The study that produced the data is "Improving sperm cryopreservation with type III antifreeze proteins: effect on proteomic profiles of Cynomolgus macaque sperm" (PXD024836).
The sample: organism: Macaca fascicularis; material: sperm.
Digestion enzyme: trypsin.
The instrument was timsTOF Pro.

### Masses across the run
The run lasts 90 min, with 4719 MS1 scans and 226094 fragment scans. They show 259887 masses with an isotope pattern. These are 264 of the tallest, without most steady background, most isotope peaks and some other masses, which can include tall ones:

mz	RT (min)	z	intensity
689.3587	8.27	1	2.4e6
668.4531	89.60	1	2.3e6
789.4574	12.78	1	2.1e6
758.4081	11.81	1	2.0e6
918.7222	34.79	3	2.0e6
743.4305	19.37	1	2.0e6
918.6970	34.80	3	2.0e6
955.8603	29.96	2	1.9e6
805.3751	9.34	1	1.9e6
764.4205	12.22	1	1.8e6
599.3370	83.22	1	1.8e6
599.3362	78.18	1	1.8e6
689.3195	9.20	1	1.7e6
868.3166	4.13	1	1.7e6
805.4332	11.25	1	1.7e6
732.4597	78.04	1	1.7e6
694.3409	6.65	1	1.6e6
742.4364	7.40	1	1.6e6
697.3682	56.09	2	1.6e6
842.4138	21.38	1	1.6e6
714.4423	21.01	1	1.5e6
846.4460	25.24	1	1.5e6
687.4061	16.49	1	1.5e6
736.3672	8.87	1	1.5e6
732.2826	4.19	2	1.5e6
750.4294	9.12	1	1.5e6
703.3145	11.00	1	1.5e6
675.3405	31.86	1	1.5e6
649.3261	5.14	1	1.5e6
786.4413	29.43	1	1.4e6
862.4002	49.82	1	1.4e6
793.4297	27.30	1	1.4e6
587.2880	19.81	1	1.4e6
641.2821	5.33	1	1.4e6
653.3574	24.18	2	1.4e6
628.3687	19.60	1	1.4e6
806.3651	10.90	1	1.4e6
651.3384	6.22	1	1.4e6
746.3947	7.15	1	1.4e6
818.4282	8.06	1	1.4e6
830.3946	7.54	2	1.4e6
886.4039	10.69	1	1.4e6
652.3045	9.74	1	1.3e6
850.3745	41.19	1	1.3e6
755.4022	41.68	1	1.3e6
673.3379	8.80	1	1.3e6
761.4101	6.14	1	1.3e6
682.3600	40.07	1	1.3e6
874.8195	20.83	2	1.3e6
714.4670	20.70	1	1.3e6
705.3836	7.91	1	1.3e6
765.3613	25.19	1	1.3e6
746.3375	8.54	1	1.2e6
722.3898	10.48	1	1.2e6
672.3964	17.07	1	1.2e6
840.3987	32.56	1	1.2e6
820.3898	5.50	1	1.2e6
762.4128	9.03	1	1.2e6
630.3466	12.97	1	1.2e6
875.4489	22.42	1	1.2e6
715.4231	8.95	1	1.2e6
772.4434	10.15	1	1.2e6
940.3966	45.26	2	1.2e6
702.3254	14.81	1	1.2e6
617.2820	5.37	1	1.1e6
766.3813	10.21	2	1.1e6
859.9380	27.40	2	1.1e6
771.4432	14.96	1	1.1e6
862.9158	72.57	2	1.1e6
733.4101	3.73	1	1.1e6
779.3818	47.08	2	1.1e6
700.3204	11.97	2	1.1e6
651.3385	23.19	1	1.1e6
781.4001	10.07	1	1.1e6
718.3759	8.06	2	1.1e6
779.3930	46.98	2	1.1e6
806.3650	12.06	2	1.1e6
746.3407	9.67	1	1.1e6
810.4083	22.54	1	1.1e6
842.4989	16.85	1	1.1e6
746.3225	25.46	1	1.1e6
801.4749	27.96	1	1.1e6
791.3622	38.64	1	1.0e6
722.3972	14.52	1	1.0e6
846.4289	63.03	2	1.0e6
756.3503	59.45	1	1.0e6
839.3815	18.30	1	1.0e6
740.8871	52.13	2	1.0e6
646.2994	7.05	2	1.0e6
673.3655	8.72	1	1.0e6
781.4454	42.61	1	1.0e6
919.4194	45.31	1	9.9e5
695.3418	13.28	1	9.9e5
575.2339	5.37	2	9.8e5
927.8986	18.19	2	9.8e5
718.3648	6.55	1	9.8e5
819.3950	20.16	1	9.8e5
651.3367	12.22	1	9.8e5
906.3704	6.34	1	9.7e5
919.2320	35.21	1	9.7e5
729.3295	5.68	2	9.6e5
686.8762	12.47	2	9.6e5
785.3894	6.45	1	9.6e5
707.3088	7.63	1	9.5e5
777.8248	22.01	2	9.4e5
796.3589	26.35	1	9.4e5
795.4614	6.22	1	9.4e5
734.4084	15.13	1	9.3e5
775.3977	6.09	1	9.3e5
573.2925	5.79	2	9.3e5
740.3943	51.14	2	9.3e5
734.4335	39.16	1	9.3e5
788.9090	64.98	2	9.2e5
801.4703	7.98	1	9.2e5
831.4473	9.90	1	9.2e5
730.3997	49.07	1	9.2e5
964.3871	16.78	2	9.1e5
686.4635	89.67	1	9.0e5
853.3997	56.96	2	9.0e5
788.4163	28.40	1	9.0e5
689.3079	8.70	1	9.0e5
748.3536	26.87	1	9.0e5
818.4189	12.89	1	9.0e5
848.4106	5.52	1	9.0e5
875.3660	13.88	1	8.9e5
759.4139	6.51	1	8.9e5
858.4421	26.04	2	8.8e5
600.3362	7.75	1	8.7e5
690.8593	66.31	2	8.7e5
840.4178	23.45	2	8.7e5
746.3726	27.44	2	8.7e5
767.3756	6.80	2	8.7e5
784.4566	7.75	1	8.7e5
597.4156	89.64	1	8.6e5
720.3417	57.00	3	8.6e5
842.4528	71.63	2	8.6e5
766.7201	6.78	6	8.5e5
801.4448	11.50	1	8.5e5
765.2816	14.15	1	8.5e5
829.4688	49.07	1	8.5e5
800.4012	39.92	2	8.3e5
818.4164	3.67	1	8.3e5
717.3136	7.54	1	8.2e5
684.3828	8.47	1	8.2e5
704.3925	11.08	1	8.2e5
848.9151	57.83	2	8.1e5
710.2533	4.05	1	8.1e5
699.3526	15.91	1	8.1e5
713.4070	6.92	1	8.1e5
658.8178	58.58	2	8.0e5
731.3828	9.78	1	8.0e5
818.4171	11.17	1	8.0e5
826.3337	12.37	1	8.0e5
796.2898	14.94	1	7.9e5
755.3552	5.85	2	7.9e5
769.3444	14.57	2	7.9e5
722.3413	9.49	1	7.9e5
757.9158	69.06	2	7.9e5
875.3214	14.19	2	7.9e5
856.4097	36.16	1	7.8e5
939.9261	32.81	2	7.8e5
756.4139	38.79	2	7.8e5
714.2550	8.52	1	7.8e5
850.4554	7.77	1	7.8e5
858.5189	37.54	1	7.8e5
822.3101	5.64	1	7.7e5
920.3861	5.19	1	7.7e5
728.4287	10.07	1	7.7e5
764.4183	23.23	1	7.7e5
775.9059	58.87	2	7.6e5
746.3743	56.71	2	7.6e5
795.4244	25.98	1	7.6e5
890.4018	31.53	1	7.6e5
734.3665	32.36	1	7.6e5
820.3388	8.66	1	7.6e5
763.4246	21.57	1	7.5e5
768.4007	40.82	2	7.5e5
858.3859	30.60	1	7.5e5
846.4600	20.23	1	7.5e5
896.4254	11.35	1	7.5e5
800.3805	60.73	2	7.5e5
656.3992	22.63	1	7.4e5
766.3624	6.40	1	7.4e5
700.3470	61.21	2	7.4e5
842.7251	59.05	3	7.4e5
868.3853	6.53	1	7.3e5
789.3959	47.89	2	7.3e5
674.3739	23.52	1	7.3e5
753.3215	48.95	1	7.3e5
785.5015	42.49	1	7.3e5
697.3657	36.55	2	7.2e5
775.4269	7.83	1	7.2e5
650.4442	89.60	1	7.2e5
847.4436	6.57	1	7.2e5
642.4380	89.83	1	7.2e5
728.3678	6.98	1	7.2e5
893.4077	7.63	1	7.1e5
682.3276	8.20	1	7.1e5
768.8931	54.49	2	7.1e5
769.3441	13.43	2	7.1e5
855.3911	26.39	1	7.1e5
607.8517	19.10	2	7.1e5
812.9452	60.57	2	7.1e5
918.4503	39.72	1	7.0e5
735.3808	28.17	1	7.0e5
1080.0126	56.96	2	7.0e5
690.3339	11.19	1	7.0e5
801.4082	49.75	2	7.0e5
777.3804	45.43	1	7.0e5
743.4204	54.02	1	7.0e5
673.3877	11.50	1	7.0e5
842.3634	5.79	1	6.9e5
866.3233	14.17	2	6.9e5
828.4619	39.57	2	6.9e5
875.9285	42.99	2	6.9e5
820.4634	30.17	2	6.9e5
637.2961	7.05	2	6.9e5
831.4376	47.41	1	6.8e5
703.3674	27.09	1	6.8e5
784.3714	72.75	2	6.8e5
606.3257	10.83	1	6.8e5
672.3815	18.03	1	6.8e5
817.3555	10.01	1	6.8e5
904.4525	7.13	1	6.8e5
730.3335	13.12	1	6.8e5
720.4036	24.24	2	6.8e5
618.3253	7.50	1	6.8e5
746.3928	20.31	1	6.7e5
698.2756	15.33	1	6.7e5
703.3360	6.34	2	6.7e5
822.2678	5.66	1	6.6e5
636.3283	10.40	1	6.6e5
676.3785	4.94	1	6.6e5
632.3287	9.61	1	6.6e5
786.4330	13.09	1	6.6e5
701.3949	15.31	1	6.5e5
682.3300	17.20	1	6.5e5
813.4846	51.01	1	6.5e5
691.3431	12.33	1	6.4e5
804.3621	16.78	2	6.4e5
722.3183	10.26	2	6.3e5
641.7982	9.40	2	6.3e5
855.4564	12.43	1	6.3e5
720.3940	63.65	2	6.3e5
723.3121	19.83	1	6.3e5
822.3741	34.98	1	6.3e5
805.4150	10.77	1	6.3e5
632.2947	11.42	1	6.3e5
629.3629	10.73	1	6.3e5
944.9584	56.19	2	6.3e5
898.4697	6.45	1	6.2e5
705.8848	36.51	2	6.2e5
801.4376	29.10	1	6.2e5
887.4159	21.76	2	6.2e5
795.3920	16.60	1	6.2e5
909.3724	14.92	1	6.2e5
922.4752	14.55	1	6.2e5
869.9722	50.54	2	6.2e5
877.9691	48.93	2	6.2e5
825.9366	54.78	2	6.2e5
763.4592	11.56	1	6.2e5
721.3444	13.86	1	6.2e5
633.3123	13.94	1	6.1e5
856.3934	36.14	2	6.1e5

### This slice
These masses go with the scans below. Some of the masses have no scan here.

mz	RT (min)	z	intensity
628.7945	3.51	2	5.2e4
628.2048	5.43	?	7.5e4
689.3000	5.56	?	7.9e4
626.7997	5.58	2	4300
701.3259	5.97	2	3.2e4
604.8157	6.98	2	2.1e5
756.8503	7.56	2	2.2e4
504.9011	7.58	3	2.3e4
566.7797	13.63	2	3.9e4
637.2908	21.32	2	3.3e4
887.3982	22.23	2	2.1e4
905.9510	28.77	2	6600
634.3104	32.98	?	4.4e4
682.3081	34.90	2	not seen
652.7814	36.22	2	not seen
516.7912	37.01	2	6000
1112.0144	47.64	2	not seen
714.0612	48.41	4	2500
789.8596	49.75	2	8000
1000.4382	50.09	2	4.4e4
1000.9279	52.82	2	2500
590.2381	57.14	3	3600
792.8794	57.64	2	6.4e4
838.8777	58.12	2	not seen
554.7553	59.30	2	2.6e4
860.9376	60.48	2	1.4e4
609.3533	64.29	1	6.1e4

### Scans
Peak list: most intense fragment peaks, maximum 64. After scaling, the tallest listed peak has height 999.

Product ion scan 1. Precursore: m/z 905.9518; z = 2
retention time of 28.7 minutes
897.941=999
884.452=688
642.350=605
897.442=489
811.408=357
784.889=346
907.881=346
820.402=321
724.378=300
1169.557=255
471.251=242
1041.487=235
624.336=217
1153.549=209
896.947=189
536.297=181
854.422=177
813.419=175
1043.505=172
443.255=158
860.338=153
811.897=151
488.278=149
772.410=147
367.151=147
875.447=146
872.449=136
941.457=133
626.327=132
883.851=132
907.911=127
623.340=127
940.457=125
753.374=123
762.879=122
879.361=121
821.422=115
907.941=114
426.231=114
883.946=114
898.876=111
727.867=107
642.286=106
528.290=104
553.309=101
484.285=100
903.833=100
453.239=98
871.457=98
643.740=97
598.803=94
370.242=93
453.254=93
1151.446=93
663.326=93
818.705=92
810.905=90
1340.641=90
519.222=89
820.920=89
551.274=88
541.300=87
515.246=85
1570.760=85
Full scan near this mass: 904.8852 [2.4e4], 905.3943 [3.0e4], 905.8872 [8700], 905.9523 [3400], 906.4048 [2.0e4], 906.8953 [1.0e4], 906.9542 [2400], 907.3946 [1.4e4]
Ions assigned:
536.297  y4
623.340  y5 +S
724.378  y6 +T
811.408  y7 +S
940.457  y8 +E
1041.487  y9 +T
1169.557  y10 +Q
1340.641  y11 +K[Carbamyl]
471.251  b6
642.350  b7 +K[Carbamyl]
871.457  b9 +QT
810.905  y15-18^2
453.239  b6-18
624.336  b7-18
753.374  b8-17
854.422  b9-17
443.255  a6
896.947  precursor-18^2
897.442  precursor-17^2
897.941  precursor-17^2 13C
941.457  y8 13C
Peptide: ATAAGVK[Carbamyl]QTESTSFLEK [0.40]; else other [0.60]

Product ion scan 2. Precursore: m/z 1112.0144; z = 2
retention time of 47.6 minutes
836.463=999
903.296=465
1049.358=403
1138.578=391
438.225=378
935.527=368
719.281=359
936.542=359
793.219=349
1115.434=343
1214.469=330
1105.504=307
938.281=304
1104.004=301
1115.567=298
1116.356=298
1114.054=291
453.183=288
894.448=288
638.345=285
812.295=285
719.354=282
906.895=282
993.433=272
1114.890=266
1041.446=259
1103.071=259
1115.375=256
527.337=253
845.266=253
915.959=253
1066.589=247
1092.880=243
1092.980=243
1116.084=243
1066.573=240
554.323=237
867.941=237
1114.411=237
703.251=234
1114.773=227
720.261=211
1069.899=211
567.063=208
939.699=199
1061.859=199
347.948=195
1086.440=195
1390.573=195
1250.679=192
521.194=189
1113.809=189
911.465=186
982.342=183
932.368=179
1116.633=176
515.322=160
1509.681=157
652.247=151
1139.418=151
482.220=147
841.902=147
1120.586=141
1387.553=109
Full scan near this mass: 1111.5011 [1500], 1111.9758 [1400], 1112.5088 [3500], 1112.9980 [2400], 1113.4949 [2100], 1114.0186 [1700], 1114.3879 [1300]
Ions assigned:
515.322  y5
836.463  y8 +PSH
935.527  y9 +V
1066.589  y10 +M
1250.679  y12 +LA
915.959  y16^2
521.194  b4
1086.440  b8
1387.553  b11 +AMV
1120.586  y11-17
1139.418  b9-18
Peptide: DNYQEC[Carbamidomethyl]YLAMVPSHAVVAR [0.85]; else other [0.15]

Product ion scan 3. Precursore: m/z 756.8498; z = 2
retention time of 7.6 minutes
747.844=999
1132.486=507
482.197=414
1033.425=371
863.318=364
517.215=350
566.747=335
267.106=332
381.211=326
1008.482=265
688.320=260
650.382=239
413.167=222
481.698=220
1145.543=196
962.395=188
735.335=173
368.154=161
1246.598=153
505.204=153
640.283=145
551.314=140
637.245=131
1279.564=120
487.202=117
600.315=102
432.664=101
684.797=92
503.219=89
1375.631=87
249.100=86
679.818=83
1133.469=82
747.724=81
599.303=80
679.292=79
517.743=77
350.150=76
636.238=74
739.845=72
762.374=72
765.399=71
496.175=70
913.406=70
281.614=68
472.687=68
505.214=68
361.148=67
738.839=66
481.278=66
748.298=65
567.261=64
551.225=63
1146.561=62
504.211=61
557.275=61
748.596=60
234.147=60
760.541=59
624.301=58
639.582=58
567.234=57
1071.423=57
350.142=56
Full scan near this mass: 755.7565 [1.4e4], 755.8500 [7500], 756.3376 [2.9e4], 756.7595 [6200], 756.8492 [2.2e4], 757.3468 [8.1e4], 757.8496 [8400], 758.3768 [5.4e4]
Ions assigned:
234.147  y2 +SK
381.211  y3 +F
551.314  y5 +AV
650.382  y6 +V
765.399  y7 +D
1008.482  y10 +GGE
1145.543  y11 +H
1246.598  y12 +T
1375.631  y13 +E
688.320  y13^2
267.106  b2 +HE
368.154  b3 +T
505.214  b4 +H
748.298  b7 +GGE
863.318  b8 +D
962.395  b9 +V
481.698  b9^2
1033.425  b10 +A
517.215  b10^2
1132.486  b11 +V
566.747  b11^2
1279.564  b12 +F
640.283  b12^2
679.818  y13-17^2
249.100  b2-18
350.142  b3-18
487.202  b4-18
472.687  b9-18^2
747.844  precursor-18^2
Peptide: HETHGGEDVAVFSK [0.99]

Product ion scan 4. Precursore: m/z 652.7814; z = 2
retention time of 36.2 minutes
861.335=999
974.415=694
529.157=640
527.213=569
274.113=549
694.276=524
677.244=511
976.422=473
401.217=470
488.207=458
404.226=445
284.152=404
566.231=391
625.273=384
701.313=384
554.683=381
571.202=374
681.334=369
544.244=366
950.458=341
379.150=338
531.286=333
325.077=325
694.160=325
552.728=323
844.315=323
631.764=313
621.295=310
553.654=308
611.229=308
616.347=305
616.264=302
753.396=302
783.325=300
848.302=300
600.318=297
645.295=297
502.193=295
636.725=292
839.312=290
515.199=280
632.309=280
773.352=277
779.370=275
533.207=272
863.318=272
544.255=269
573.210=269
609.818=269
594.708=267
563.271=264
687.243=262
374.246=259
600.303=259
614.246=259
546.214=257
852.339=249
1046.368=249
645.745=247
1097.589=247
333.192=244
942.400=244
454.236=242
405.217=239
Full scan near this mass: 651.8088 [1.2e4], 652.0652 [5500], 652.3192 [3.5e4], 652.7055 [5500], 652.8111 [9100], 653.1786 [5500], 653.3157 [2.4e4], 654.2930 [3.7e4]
Ions assigned:
333.192  y2 +WK
404.226  y3 +A
701.313  y5 +C[Carbamidomethyl]H
861.335  y6 +C[Carbamidomethyl]
974.415  y7 +L
544.255  y8^2 +I
844.315  y6-17
Peptide: GC[Carbamidomethyl]ILC[Carbamidomethyl]C[Carbamidomethyl]HAWK [0.99]

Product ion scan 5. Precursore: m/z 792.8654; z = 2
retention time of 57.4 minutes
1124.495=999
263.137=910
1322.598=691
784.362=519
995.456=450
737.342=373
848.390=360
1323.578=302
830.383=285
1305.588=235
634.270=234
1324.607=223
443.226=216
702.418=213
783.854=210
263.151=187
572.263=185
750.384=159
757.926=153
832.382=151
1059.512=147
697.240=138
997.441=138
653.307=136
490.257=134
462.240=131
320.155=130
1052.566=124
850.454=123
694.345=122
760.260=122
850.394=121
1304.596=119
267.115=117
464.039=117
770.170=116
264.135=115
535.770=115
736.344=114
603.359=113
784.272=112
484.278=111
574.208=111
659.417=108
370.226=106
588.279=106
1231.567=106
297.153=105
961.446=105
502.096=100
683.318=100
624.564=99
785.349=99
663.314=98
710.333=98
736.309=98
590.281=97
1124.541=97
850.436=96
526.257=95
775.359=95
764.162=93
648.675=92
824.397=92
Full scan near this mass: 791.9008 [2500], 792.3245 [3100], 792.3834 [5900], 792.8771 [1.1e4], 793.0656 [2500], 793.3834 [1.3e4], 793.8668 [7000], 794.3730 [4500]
Ions assigned:
263.137  y2 +PF
590.281  y5 +EPT
737.342  y6 +F
850.436  y7 +I
634.270  b5
848.390  b7 +TI
995.456  b8 +F
1124.495  b9 +E
1322.598  b11 +PT
710.333  b12^2 +P
443.226  y4-18
572.263  y5-18
535.770  y9-18^2
830.383  b7-18
1304.596  b11-18
783.854  precursor-18^2
784.362  precursor-17^2
Peptide: TYMTHTIFEPTPF [0.99]

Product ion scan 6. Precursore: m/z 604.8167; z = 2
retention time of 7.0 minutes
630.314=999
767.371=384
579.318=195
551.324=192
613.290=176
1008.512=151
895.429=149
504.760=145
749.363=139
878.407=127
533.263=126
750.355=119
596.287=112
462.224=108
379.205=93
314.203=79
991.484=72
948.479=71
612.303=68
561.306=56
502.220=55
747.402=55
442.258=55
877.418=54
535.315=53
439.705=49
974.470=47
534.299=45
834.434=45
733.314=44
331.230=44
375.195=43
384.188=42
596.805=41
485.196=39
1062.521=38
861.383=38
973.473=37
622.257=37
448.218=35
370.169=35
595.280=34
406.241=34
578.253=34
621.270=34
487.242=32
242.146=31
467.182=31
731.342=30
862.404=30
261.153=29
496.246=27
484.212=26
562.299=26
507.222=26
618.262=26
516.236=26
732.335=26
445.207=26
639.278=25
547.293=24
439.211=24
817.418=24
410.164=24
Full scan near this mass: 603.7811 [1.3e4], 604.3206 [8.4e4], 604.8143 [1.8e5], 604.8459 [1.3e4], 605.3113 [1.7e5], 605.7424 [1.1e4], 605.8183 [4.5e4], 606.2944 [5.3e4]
Ions assigned: -
Peptide: not identified

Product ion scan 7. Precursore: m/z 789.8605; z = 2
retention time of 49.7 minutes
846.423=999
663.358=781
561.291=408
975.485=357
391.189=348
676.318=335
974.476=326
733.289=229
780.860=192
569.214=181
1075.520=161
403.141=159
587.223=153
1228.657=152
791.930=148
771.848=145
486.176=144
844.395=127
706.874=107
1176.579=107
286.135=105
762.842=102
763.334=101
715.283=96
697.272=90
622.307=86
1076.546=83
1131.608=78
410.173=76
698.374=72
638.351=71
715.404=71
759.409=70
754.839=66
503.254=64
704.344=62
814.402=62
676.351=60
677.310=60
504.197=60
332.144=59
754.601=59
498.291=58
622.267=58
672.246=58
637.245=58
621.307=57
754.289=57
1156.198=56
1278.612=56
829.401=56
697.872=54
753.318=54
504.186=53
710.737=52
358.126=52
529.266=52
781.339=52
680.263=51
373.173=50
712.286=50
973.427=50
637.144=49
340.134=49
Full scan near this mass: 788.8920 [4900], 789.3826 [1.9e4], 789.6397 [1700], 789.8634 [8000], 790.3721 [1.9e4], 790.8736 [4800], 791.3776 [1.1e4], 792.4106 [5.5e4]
Ions assigned:
391.189  y3 +SER
561.291  y5 +GL
676.318  y6 +D
846.423  y8 +GL
974.476  y9 +Q
1075.520  y10 +T
1176.579  y11 +T
403.141  b4
504.186  b5 +T
733.289  b7 +TQ
373.173  y3-18
829.401  y8-17
529.266  y10-18^2
486.176  b5-18
587.223  b6-18
715.283  b7-18
780.860  precursor-18^2
781.339  precursor-17^2
286.135  internal GLD
975.485  y9 13C
Peptide: DGETTTQGLDGLSER [0.99]

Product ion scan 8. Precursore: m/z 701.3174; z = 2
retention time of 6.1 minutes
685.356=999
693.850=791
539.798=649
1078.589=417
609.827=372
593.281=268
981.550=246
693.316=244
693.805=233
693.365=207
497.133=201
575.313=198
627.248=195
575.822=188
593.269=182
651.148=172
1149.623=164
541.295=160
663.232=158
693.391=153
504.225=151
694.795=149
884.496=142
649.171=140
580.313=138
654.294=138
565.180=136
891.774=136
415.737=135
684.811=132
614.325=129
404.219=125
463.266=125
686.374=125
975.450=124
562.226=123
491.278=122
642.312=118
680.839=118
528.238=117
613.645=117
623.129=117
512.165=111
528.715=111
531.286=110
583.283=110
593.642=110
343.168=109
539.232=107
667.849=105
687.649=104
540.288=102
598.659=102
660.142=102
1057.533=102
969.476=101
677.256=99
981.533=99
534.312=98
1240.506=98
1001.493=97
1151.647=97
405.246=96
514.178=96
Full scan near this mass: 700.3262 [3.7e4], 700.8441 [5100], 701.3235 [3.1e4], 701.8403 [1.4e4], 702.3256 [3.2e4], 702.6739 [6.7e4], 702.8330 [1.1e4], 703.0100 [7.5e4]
Ions assigned:
593.281  y10^2
514.178  b4
627.248  b5 +L
Peptide: TDHC[Carbamidomethyl]LNEANVTK [0.90]

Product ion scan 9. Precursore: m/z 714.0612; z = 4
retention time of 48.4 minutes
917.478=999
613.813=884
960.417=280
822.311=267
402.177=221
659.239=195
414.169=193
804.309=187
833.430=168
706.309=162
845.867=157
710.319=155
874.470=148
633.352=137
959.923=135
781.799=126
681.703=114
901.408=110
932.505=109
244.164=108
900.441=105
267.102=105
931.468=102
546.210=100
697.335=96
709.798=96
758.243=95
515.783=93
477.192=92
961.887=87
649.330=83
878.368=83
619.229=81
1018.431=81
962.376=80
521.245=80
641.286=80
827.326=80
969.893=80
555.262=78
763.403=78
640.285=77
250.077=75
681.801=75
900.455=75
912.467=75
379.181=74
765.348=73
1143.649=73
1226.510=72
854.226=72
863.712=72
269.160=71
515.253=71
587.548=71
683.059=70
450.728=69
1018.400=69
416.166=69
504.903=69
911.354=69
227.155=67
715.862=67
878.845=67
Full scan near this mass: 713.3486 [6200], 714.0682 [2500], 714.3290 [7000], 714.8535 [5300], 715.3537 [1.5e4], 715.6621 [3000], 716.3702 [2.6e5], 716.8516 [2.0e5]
Ions assigned:
244.164  y2 +PK
633.352  y5 +FEL
833.430  y7 +AE
932.505  y8 +V
765.348  y12^2
959.923  y15^2 +TQC[Carbamidomethyl]
640.285  y15^3
681.801  y21^4
267.102  b2 +EH
414.169  b3 +F
822.311  b6 +MNY
804.309  b6-18
1018.431  b8-18
709.798  precursor-17^4
960.417  y15^2 13C
Peptide: EHFMNYLTQC[Carbamidomethyl]HC[Carbamidomethyl]YHVAEFELPK [0.90]

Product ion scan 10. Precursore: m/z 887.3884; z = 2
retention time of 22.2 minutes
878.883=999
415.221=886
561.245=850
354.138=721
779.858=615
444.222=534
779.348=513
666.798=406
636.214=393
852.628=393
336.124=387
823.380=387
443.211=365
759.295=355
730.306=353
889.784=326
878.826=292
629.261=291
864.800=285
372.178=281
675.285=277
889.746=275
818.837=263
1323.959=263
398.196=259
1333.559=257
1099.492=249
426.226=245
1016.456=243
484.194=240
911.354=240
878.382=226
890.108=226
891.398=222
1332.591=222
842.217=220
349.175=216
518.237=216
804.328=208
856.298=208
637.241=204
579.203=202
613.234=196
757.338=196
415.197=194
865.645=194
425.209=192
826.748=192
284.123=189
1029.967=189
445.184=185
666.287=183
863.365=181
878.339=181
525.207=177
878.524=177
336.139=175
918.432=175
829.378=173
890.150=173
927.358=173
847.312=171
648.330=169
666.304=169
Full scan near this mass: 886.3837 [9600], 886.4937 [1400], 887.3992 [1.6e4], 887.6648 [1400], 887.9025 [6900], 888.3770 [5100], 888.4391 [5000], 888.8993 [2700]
Ions assigned:
561.245  y5
675.285  y6 +N
804.328  y7 +E
779.348  y13^2
354.138  b3 +ESH
629.261  b5 +FQ
1099.492  b9
336.124  b3-18
878.382  precursor-18^2
878.883  precursor-17^2
Peptide: ESHFQEVLENPDDSK [0.99]

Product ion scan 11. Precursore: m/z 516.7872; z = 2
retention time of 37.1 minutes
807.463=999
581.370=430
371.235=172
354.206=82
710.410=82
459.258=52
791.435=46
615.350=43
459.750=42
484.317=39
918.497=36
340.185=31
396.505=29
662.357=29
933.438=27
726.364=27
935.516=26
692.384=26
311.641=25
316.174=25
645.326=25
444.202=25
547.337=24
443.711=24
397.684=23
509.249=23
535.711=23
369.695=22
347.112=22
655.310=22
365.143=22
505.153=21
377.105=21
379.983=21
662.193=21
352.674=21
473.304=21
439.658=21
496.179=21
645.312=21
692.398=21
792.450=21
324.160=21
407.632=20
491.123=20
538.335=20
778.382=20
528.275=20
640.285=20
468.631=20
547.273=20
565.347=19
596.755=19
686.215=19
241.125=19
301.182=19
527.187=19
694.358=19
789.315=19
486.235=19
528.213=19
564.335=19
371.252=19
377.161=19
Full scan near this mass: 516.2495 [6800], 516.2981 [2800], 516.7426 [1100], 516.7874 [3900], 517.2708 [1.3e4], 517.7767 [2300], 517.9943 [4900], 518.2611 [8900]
Ions assigned:
371.235  y3 +PVR
484.317  y4 +I
581.370  y5 +P
710.410  y6 +E
807.463  y7 +P
935.516  y8 +Q
354.206  y3-17
692.398  y6-18
918.497  y8-17
459.258  y8-18^2
459.750  y8-17^2
645.312  b6-17
340.185  internal EPI
Peptide: PQPEPIPVR [0.99]

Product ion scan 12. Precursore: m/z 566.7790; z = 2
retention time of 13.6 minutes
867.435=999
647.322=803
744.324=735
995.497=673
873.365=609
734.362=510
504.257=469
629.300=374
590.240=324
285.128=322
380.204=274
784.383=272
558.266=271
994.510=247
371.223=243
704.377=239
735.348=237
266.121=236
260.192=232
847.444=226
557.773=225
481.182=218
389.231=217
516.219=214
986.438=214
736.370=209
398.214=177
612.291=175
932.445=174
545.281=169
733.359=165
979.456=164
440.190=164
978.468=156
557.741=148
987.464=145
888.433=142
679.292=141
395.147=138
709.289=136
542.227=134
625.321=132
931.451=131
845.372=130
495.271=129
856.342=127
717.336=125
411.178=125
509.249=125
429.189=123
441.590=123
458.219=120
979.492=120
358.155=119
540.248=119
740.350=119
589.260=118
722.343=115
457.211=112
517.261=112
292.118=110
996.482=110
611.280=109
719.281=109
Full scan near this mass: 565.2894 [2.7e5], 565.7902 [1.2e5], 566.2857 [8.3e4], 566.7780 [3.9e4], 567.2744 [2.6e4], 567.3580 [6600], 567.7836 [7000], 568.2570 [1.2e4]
Ions assigned:
260.192  y2 +LK
389.231  y3 +E
504.257  y4 +D
704.377  y6 +SI
867.435  y7 +Y
995.497  y8 +Q
266.121  b2 +HQ
429.189  b3 +Y
516.219  b4 +S
629.300  b5 +I
744.324  b6 +D
873.365  b7 +E
986.438  b8 +L
371.223  y3-18
978.468  y8-17
411.178  b3-18
611.280  b5-18
856.342  b7-17
845.372  a7
557.773  precursor-18^2
558.266  precursor-17^2
358.155  internal IDE
Peptide: HQYSIDELK [0.99]

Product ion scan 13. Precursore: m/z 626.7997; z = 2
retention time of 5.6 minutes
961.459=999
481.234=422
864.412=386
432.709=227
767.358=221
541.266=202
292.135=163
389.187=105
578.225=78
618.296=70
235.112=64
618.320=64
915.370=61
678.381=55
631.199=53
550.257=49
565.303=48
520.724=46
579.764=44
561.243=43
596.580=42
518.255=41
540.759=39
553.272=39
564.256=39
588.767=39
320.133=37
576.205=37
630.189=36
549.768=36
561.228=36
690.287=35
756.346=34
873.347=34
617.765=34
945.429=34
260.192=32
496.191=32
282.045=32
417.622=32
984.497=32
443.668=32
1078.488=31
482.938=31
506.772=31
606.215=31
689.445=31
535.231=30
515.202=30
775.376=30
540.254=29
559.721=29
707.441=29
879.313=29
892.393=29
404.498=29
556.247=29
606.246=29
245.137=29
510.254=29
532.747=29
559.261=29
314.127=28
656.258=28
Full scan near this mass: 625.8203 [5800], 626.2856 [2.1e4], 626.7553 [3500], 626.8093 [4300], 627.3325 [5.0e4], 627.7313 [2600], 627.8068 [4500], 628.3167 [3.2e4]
Ions assigned:
541.266  y5
767.358  y7 +PE
864.412  y8 +P
432.709  y8^2
961.459  y9 +P
481.234  y9^2
549.768  y10^2 +H
292.135  b3 +PGH
389.187  b4 +P
1078.488  b11
540.759  y10-18^2
618.296  precursor-17^2
518.255  internal PPPEP
Peptide: PGHPPPEPGPDR [0.99]

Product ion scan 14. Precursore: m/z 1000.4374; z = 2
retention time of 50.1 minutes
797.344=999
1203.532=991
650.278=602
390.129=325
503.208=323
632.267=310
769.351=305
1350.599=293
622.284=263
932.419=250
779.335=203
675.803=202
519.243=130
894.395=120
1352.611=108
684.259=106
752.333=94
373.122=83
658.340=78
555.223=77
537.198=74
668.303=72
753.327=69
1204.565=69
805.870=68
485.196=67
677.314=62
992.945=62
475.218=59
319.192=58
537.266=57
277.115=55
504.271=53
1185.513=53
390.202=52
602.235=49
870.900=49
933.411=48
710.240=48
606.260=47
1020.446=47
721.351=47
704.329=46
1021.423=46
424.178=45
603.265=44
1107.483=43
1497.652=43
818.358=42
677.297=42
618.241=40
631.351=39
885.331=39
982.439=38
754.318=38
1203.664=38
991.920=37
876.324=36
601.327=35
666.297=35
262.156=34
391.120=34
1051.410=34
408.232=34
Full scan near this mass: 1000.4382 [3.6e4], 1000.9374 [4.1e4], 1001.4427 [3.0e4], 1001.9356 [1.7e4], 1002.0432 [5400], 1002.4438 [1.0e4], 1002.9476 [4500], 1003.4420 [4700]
Ions assigned:
319.192  y3 +TAK
504.271  y5 +AN
601.327  y6 +P
658.340  y7 +G
818.358  y8 +C[Carbamidomethyl]
932.419  y10 +GG
1203.532  y13 +PSS
1350.599  y14 +F
675.803  y14^2
1497.652  y15 +F
805.870  y16^2 +L
390.129  b3 +EME
503.208  b4 +L
650.278  b5 +F
797.344  b6 +F
894.395  b7 +P
1185.513  y13-18
485.196  b4-18
632.267  b5-18
779.335  b6-18
1107.483  b10-18
475.218  a4
622.284  a5
769.351  a6
991.920  precursor-17^2
537.266  internal ELFF
Peptide: EMELFFPSSGGC[Carbamidomethyl]GPANTAK [0.99]

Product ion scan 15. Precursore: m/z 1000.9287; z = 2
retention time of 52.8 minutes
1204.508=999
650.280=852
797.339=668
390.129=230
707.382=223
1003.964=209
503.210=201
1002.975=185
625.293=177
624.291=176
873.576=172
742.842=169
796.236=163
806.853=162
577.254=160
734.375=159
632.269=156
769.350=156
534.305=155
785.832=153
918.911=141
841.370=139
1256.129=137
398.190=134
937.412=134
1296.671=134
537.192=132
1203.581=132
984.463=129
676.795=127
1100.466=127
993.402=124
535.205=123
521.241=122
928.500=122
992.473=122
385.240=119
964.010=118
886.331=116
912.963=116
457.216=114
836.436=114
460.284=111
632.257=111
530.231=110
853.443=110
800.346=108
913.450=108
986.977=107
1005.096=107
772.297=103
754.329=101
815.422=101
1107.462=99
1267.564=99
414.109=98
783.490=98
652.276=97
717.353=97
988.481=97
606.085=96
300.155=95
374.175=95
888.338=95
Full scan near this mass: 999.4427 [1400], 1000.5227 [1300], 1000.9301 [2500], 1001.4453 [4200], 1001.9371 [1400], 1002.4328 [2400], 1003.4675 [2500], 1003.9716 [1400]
Ions assigned:
1107.462  y12
1204.508  y13 +P
390.129  b3 +EME
503.210  b4 +L
650.280  b5 +F
797.339  b6 +F
632.269  b5-18
769.350  a6
Peptide: EMELFFPSSGGC[Carbamidomethyl]GPAN[Deamidated]TAK [0.50]; else other [0.50]

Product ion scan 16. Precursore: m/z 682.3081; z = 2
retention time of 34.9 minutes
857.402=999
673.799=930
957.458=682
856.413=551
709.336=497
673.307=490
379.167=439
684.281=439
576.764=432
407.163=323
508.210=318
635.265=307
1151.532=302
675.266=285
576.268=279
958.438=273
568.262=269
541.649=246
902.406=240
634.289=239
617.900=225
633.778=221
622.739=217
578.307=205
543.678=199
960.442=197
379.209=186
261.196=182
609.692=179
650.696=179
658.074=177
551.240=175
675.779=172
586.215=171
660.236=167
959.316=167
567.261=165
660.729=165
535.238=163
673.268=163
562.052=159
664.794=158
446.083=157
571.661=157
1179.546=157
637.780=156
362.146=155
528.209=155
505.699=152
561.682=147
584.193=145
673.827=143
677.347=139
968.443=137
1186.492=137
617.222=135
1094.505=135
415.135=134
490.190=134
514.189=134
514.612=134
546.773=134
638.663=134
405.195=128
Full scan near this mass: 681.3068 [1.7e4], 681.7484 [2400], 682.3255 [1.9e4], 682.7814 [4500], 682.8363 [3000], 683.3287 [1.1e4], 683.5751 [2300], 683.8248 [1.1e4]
Ions assigned:
379.209  y3 +GFR
578.307  y5 +QA
709.336  y6 +M
856.413  y7 +F
957.458  y8 +T
1094.505  y9 +H
1151.532  y10 +G
576.268  y10^2
633.778  y11^2 +D
407.163  b4
508.210  b5 +T
567.261  y10-18^2
379.167  a4
673.307  precursor-18^2
673.799  precursor-17^2
Peptide: PDGHTFMQAGFR [0.99]

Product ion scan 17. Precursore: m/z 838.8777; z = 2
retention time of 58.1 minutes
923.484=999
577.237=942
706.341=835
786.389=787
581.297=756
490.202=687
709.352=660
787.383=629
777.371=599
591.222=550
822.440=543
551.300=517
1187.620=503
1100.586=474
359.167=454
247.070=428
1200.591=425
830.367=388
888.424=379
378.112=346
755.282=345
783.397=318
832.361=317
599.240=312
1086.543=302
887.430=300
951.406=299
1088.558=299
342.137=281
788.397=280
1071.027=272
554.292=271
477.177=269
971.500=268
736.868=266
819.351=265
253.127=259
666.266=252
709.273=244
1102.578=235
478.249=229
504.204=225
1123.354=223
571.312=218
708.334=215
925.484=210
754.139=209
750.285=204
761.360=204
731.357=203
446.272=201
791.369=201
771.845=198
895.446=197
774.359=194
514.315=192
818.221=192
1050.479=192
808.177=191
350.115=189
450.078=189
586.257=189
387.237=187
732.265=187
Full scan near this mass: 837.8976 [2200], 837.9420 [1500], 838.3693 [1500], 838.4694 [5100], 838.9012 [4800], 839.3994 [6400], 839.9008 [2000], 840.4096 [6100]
Ions assigned:
253.127  y2 +PH
581.297  y5 +SLQ
709.352  y6 +Q
822.440  y7 +I
923.484  y8 +T
1086.543  y9 +Y
1200.591  y10 +N
247.070  b2 +MD
378.112  b3 +M
477.177  b4 +V
591.222  b5 +N
350.115  a3
830.367  precursor-17^2
Peptide: MDMVNYTIQSLQPH [0.99]

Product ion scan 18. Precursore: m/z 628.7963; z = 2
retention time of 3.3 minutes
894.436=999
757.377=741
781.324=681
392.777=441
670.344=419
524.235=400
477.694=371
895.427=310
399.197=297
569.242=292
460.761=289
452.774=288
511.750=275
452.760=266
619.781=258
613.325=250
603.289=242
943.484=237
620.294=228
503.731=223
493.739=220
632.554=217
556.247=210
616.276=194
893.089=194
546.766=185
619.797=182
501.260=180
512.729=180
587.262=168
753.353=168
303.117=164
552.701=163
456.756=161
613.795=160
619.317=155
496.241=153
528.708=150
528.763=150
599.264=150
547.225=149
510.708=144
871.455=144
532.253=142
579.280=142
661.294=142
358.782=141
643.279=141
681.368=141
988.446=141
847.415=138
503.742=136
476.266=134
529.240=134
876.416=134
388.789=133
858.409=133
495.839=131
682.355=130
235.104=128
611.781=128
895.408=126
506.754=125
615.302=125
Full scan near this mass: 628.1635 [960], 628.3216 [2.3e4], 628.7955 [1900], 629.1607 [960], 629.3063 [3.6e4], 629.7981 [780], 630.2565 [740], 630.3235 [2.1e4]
Ions assigned:
476.266  y4
613.325  y5 +H
670.344  y6 +G
757.377  y7 +S
894.436  y8 +H
511.750  y9^2 +Q
235.104  b2 +AY
587.262  b5 +QHS
781.324  b7 +GH
569.242  b5-18
876.416  b8-18
547.225  b10-17^2
619.797  precursor-18^2
620.294  precursor-17^2
Peptide: AYQHSGHLESK [0.99]

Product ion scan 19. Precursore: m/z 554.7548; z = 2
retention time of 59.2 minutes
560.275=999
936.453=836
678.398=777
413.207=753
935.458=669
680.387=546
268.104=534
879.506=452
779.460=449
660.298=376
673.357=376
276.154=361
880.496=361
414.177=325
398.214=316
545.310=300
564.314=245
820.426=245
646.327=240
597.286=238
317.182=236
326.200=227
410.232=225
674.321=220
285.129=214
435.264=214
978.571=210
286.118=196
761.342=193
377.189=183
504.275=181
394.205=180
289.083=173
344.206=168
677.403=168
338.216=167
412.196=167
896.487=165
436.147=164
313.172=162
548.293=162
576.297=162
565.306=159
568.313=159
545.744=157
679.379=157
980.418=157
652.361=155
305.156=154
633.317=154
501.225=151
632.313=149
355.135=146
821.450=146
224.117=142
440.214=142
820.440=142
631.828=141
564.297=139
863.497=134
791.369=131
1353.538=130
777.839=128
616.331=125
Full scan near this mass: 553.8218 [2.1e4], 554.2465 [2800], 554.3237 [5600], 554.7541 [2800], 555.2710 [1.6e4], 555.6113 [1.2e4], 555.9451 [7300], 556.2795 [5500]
Ions assigned:
276.154  y2 +EK
413.207  y3 +H
560.275  y4 +F
673.357  y5 +I
820.440  y6 +F
935.458  y7 +D
289.083  b2 +[Acetyl]-MD
436.147  b3 +F
545.744  precursor-18^2
398.214  internal IFH
821.450  y6 13C
Peptide: [Acetyl]-MDFIFHEK [0.99]

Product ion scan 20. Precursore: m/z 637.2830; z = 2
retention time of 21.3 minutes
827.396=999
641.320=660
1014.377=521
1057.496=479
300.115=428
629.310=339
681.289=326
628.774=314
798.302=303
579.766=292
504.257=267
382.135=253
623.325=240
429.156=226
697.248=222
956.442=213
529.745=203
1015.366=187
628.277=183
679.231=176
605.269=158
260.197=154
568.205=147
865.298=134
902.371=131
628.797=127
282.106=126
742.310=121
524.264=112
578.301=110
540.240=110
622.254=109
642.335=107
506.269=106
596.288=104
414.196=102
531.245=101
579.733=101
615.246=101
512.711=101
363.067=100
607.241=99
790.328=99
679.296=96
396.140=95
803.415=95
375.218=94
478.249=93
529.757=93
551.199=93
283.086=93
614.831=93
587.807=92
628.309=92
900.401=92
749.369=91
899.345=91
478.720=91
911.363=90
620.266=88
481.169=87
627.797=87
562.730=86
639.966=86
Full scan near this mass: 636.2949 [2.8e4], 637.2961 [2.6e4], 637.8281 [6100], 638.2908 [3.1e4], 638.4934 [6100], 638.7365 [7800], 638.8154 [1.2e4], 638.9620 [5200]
Ions assigned:
260.197  y2 +LK
375.218  y3 +D
504.257  y4 +E
641.320  y5 +H
827.396  y6 +W
414.196  y6^2
956.442  y7 +E
478.720  y7^2
1057.496  y8 +T
579.766  y9^2 +T
899.345  b7
1014.377  b8 +D
623.325  y5-18
300.115  b3-18
429.156  b4-18
615.246  b5-18
628.277  precursor-18^2
628.774  precursor-17^2
382.135  internal HED
Peptide: DTTEWHEDLK [0.99]

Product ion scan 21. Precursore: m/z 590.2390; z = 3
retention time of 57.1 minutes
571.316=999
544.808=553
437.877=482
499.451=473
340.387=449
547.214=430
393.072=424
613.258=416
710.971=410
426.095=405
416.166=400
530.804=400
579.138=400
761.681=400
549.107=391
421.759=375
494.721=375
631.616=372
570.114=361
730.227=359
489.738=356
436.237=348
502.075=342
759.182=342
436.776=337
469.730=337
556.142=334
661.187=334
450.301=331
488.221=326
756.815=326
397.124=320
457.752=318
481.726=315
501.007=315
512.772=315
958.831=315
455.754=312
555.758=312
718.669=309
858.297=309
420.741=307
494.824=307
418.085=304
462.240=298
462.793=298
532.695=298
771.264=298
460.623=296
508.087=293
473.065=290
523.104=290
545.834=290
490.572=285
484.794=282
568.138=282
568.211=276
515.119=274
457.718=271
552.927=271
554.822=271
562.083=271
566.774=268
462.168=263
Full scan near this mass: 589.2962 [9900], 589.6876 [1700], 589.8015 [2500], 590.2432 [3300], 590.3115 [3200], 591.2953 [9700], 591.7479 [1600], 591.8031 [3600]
Ions assigned: -
Peptide: unidentified

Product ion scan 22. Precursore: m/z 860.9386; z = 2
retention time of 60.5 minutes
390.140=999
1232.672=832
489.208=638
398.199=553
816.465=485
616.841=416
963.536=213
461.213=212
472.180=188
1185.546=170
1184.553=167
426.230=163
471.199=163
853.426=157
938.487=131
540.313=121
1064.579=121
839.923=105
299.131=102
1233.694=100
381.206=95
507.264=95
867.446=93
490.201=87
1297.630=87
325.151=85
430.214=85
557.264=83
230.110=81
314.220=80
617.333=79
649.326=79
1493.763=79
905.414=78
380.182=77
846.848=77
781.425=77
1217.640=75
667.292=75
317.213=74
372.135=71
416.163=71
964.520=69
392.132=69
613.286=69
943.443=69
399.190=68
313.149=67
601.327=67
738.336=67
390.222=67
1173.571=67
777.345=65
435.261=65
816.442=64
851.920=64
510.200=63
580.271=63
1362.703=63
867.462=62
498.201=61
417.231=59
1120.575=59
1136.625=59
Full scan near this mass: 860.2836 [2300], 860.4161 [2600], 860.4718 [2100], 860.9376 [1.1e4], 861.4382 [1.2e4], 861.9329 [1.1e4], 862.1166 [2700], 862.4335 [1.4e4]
Ions assigned:
507.264  y4
816.465  y7 +PLV
963.536  y8 +F
1064.579  y9 +T
1232.672  y11 +PA
616.841  y11^2
230.110  b2 +TQ
390.140  b3 +C[Carbamidomethyl]
489.208  b4 +V
905.414  b8
372.135  b3-18
471.199  b4-18
472.180  b4-17
461.213  a4
851.920  precursor-18^2
Peptide: TQC[Carbamidomethyl]VPATFPLVFNAR [0.99]

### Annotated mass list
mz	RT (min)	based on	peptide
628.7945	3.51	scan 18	AYQHSGHLESK
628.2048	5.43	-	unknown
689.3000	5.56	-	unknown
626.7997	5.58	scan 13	PGHPPPEPGPDR
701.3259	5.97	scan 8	TDHC[Carbamidomethyl]LNEANVTK
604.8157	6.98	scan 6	unknown
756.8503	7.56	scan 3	HETHGGEDVAVFSK
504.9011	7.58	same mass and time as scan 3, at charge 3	HETHGGEDVAVFSK
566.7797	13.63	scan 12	HQYSIDELK
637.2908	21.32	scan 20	DTTEWHEDLK
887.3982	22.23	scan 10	ESHFQEVLENPDDSK
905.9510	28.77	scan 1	ATAAGVK[Carbamyl]QTESTSFLEK (only a guess)
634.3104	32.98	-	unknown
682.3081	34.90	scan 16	PDGHTFMQAGFR
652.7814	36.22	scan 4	GC[Carbamidomethyl]ILC[Carbamidomethyl]C[Carbamidomethyl]HAWK
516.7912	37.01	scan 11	PQPEPIPVR
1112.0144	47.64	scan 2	DNYQEC[Carbamidomethyl]YLAMVPSHAVVAR
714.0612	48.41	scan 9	EHFMNYLTQC[Carbamidomethyl]HC[Carbamidomethyl]YHVAEFELPK
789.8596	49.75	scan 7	DGETTTQGLDGLSER
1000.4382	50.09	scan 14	EMELFFPSSGGC[Carbamidomethyl]GPANTAK
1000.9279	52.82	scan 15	EMELFFPSSGGC[Carbamidomethyl]GPAN[Deamidated]TAK (only a guess)
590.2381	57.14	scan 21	unknown
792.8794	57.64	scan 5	TYMTHTIFEPTPF
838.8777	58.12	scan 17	MDMVNYTIQSLQPH
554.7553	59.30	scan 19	[Acetyl]-MDFIFHEK
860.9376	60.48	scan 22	TQC[Carbamidomethyl]VPATFPLVFNAR
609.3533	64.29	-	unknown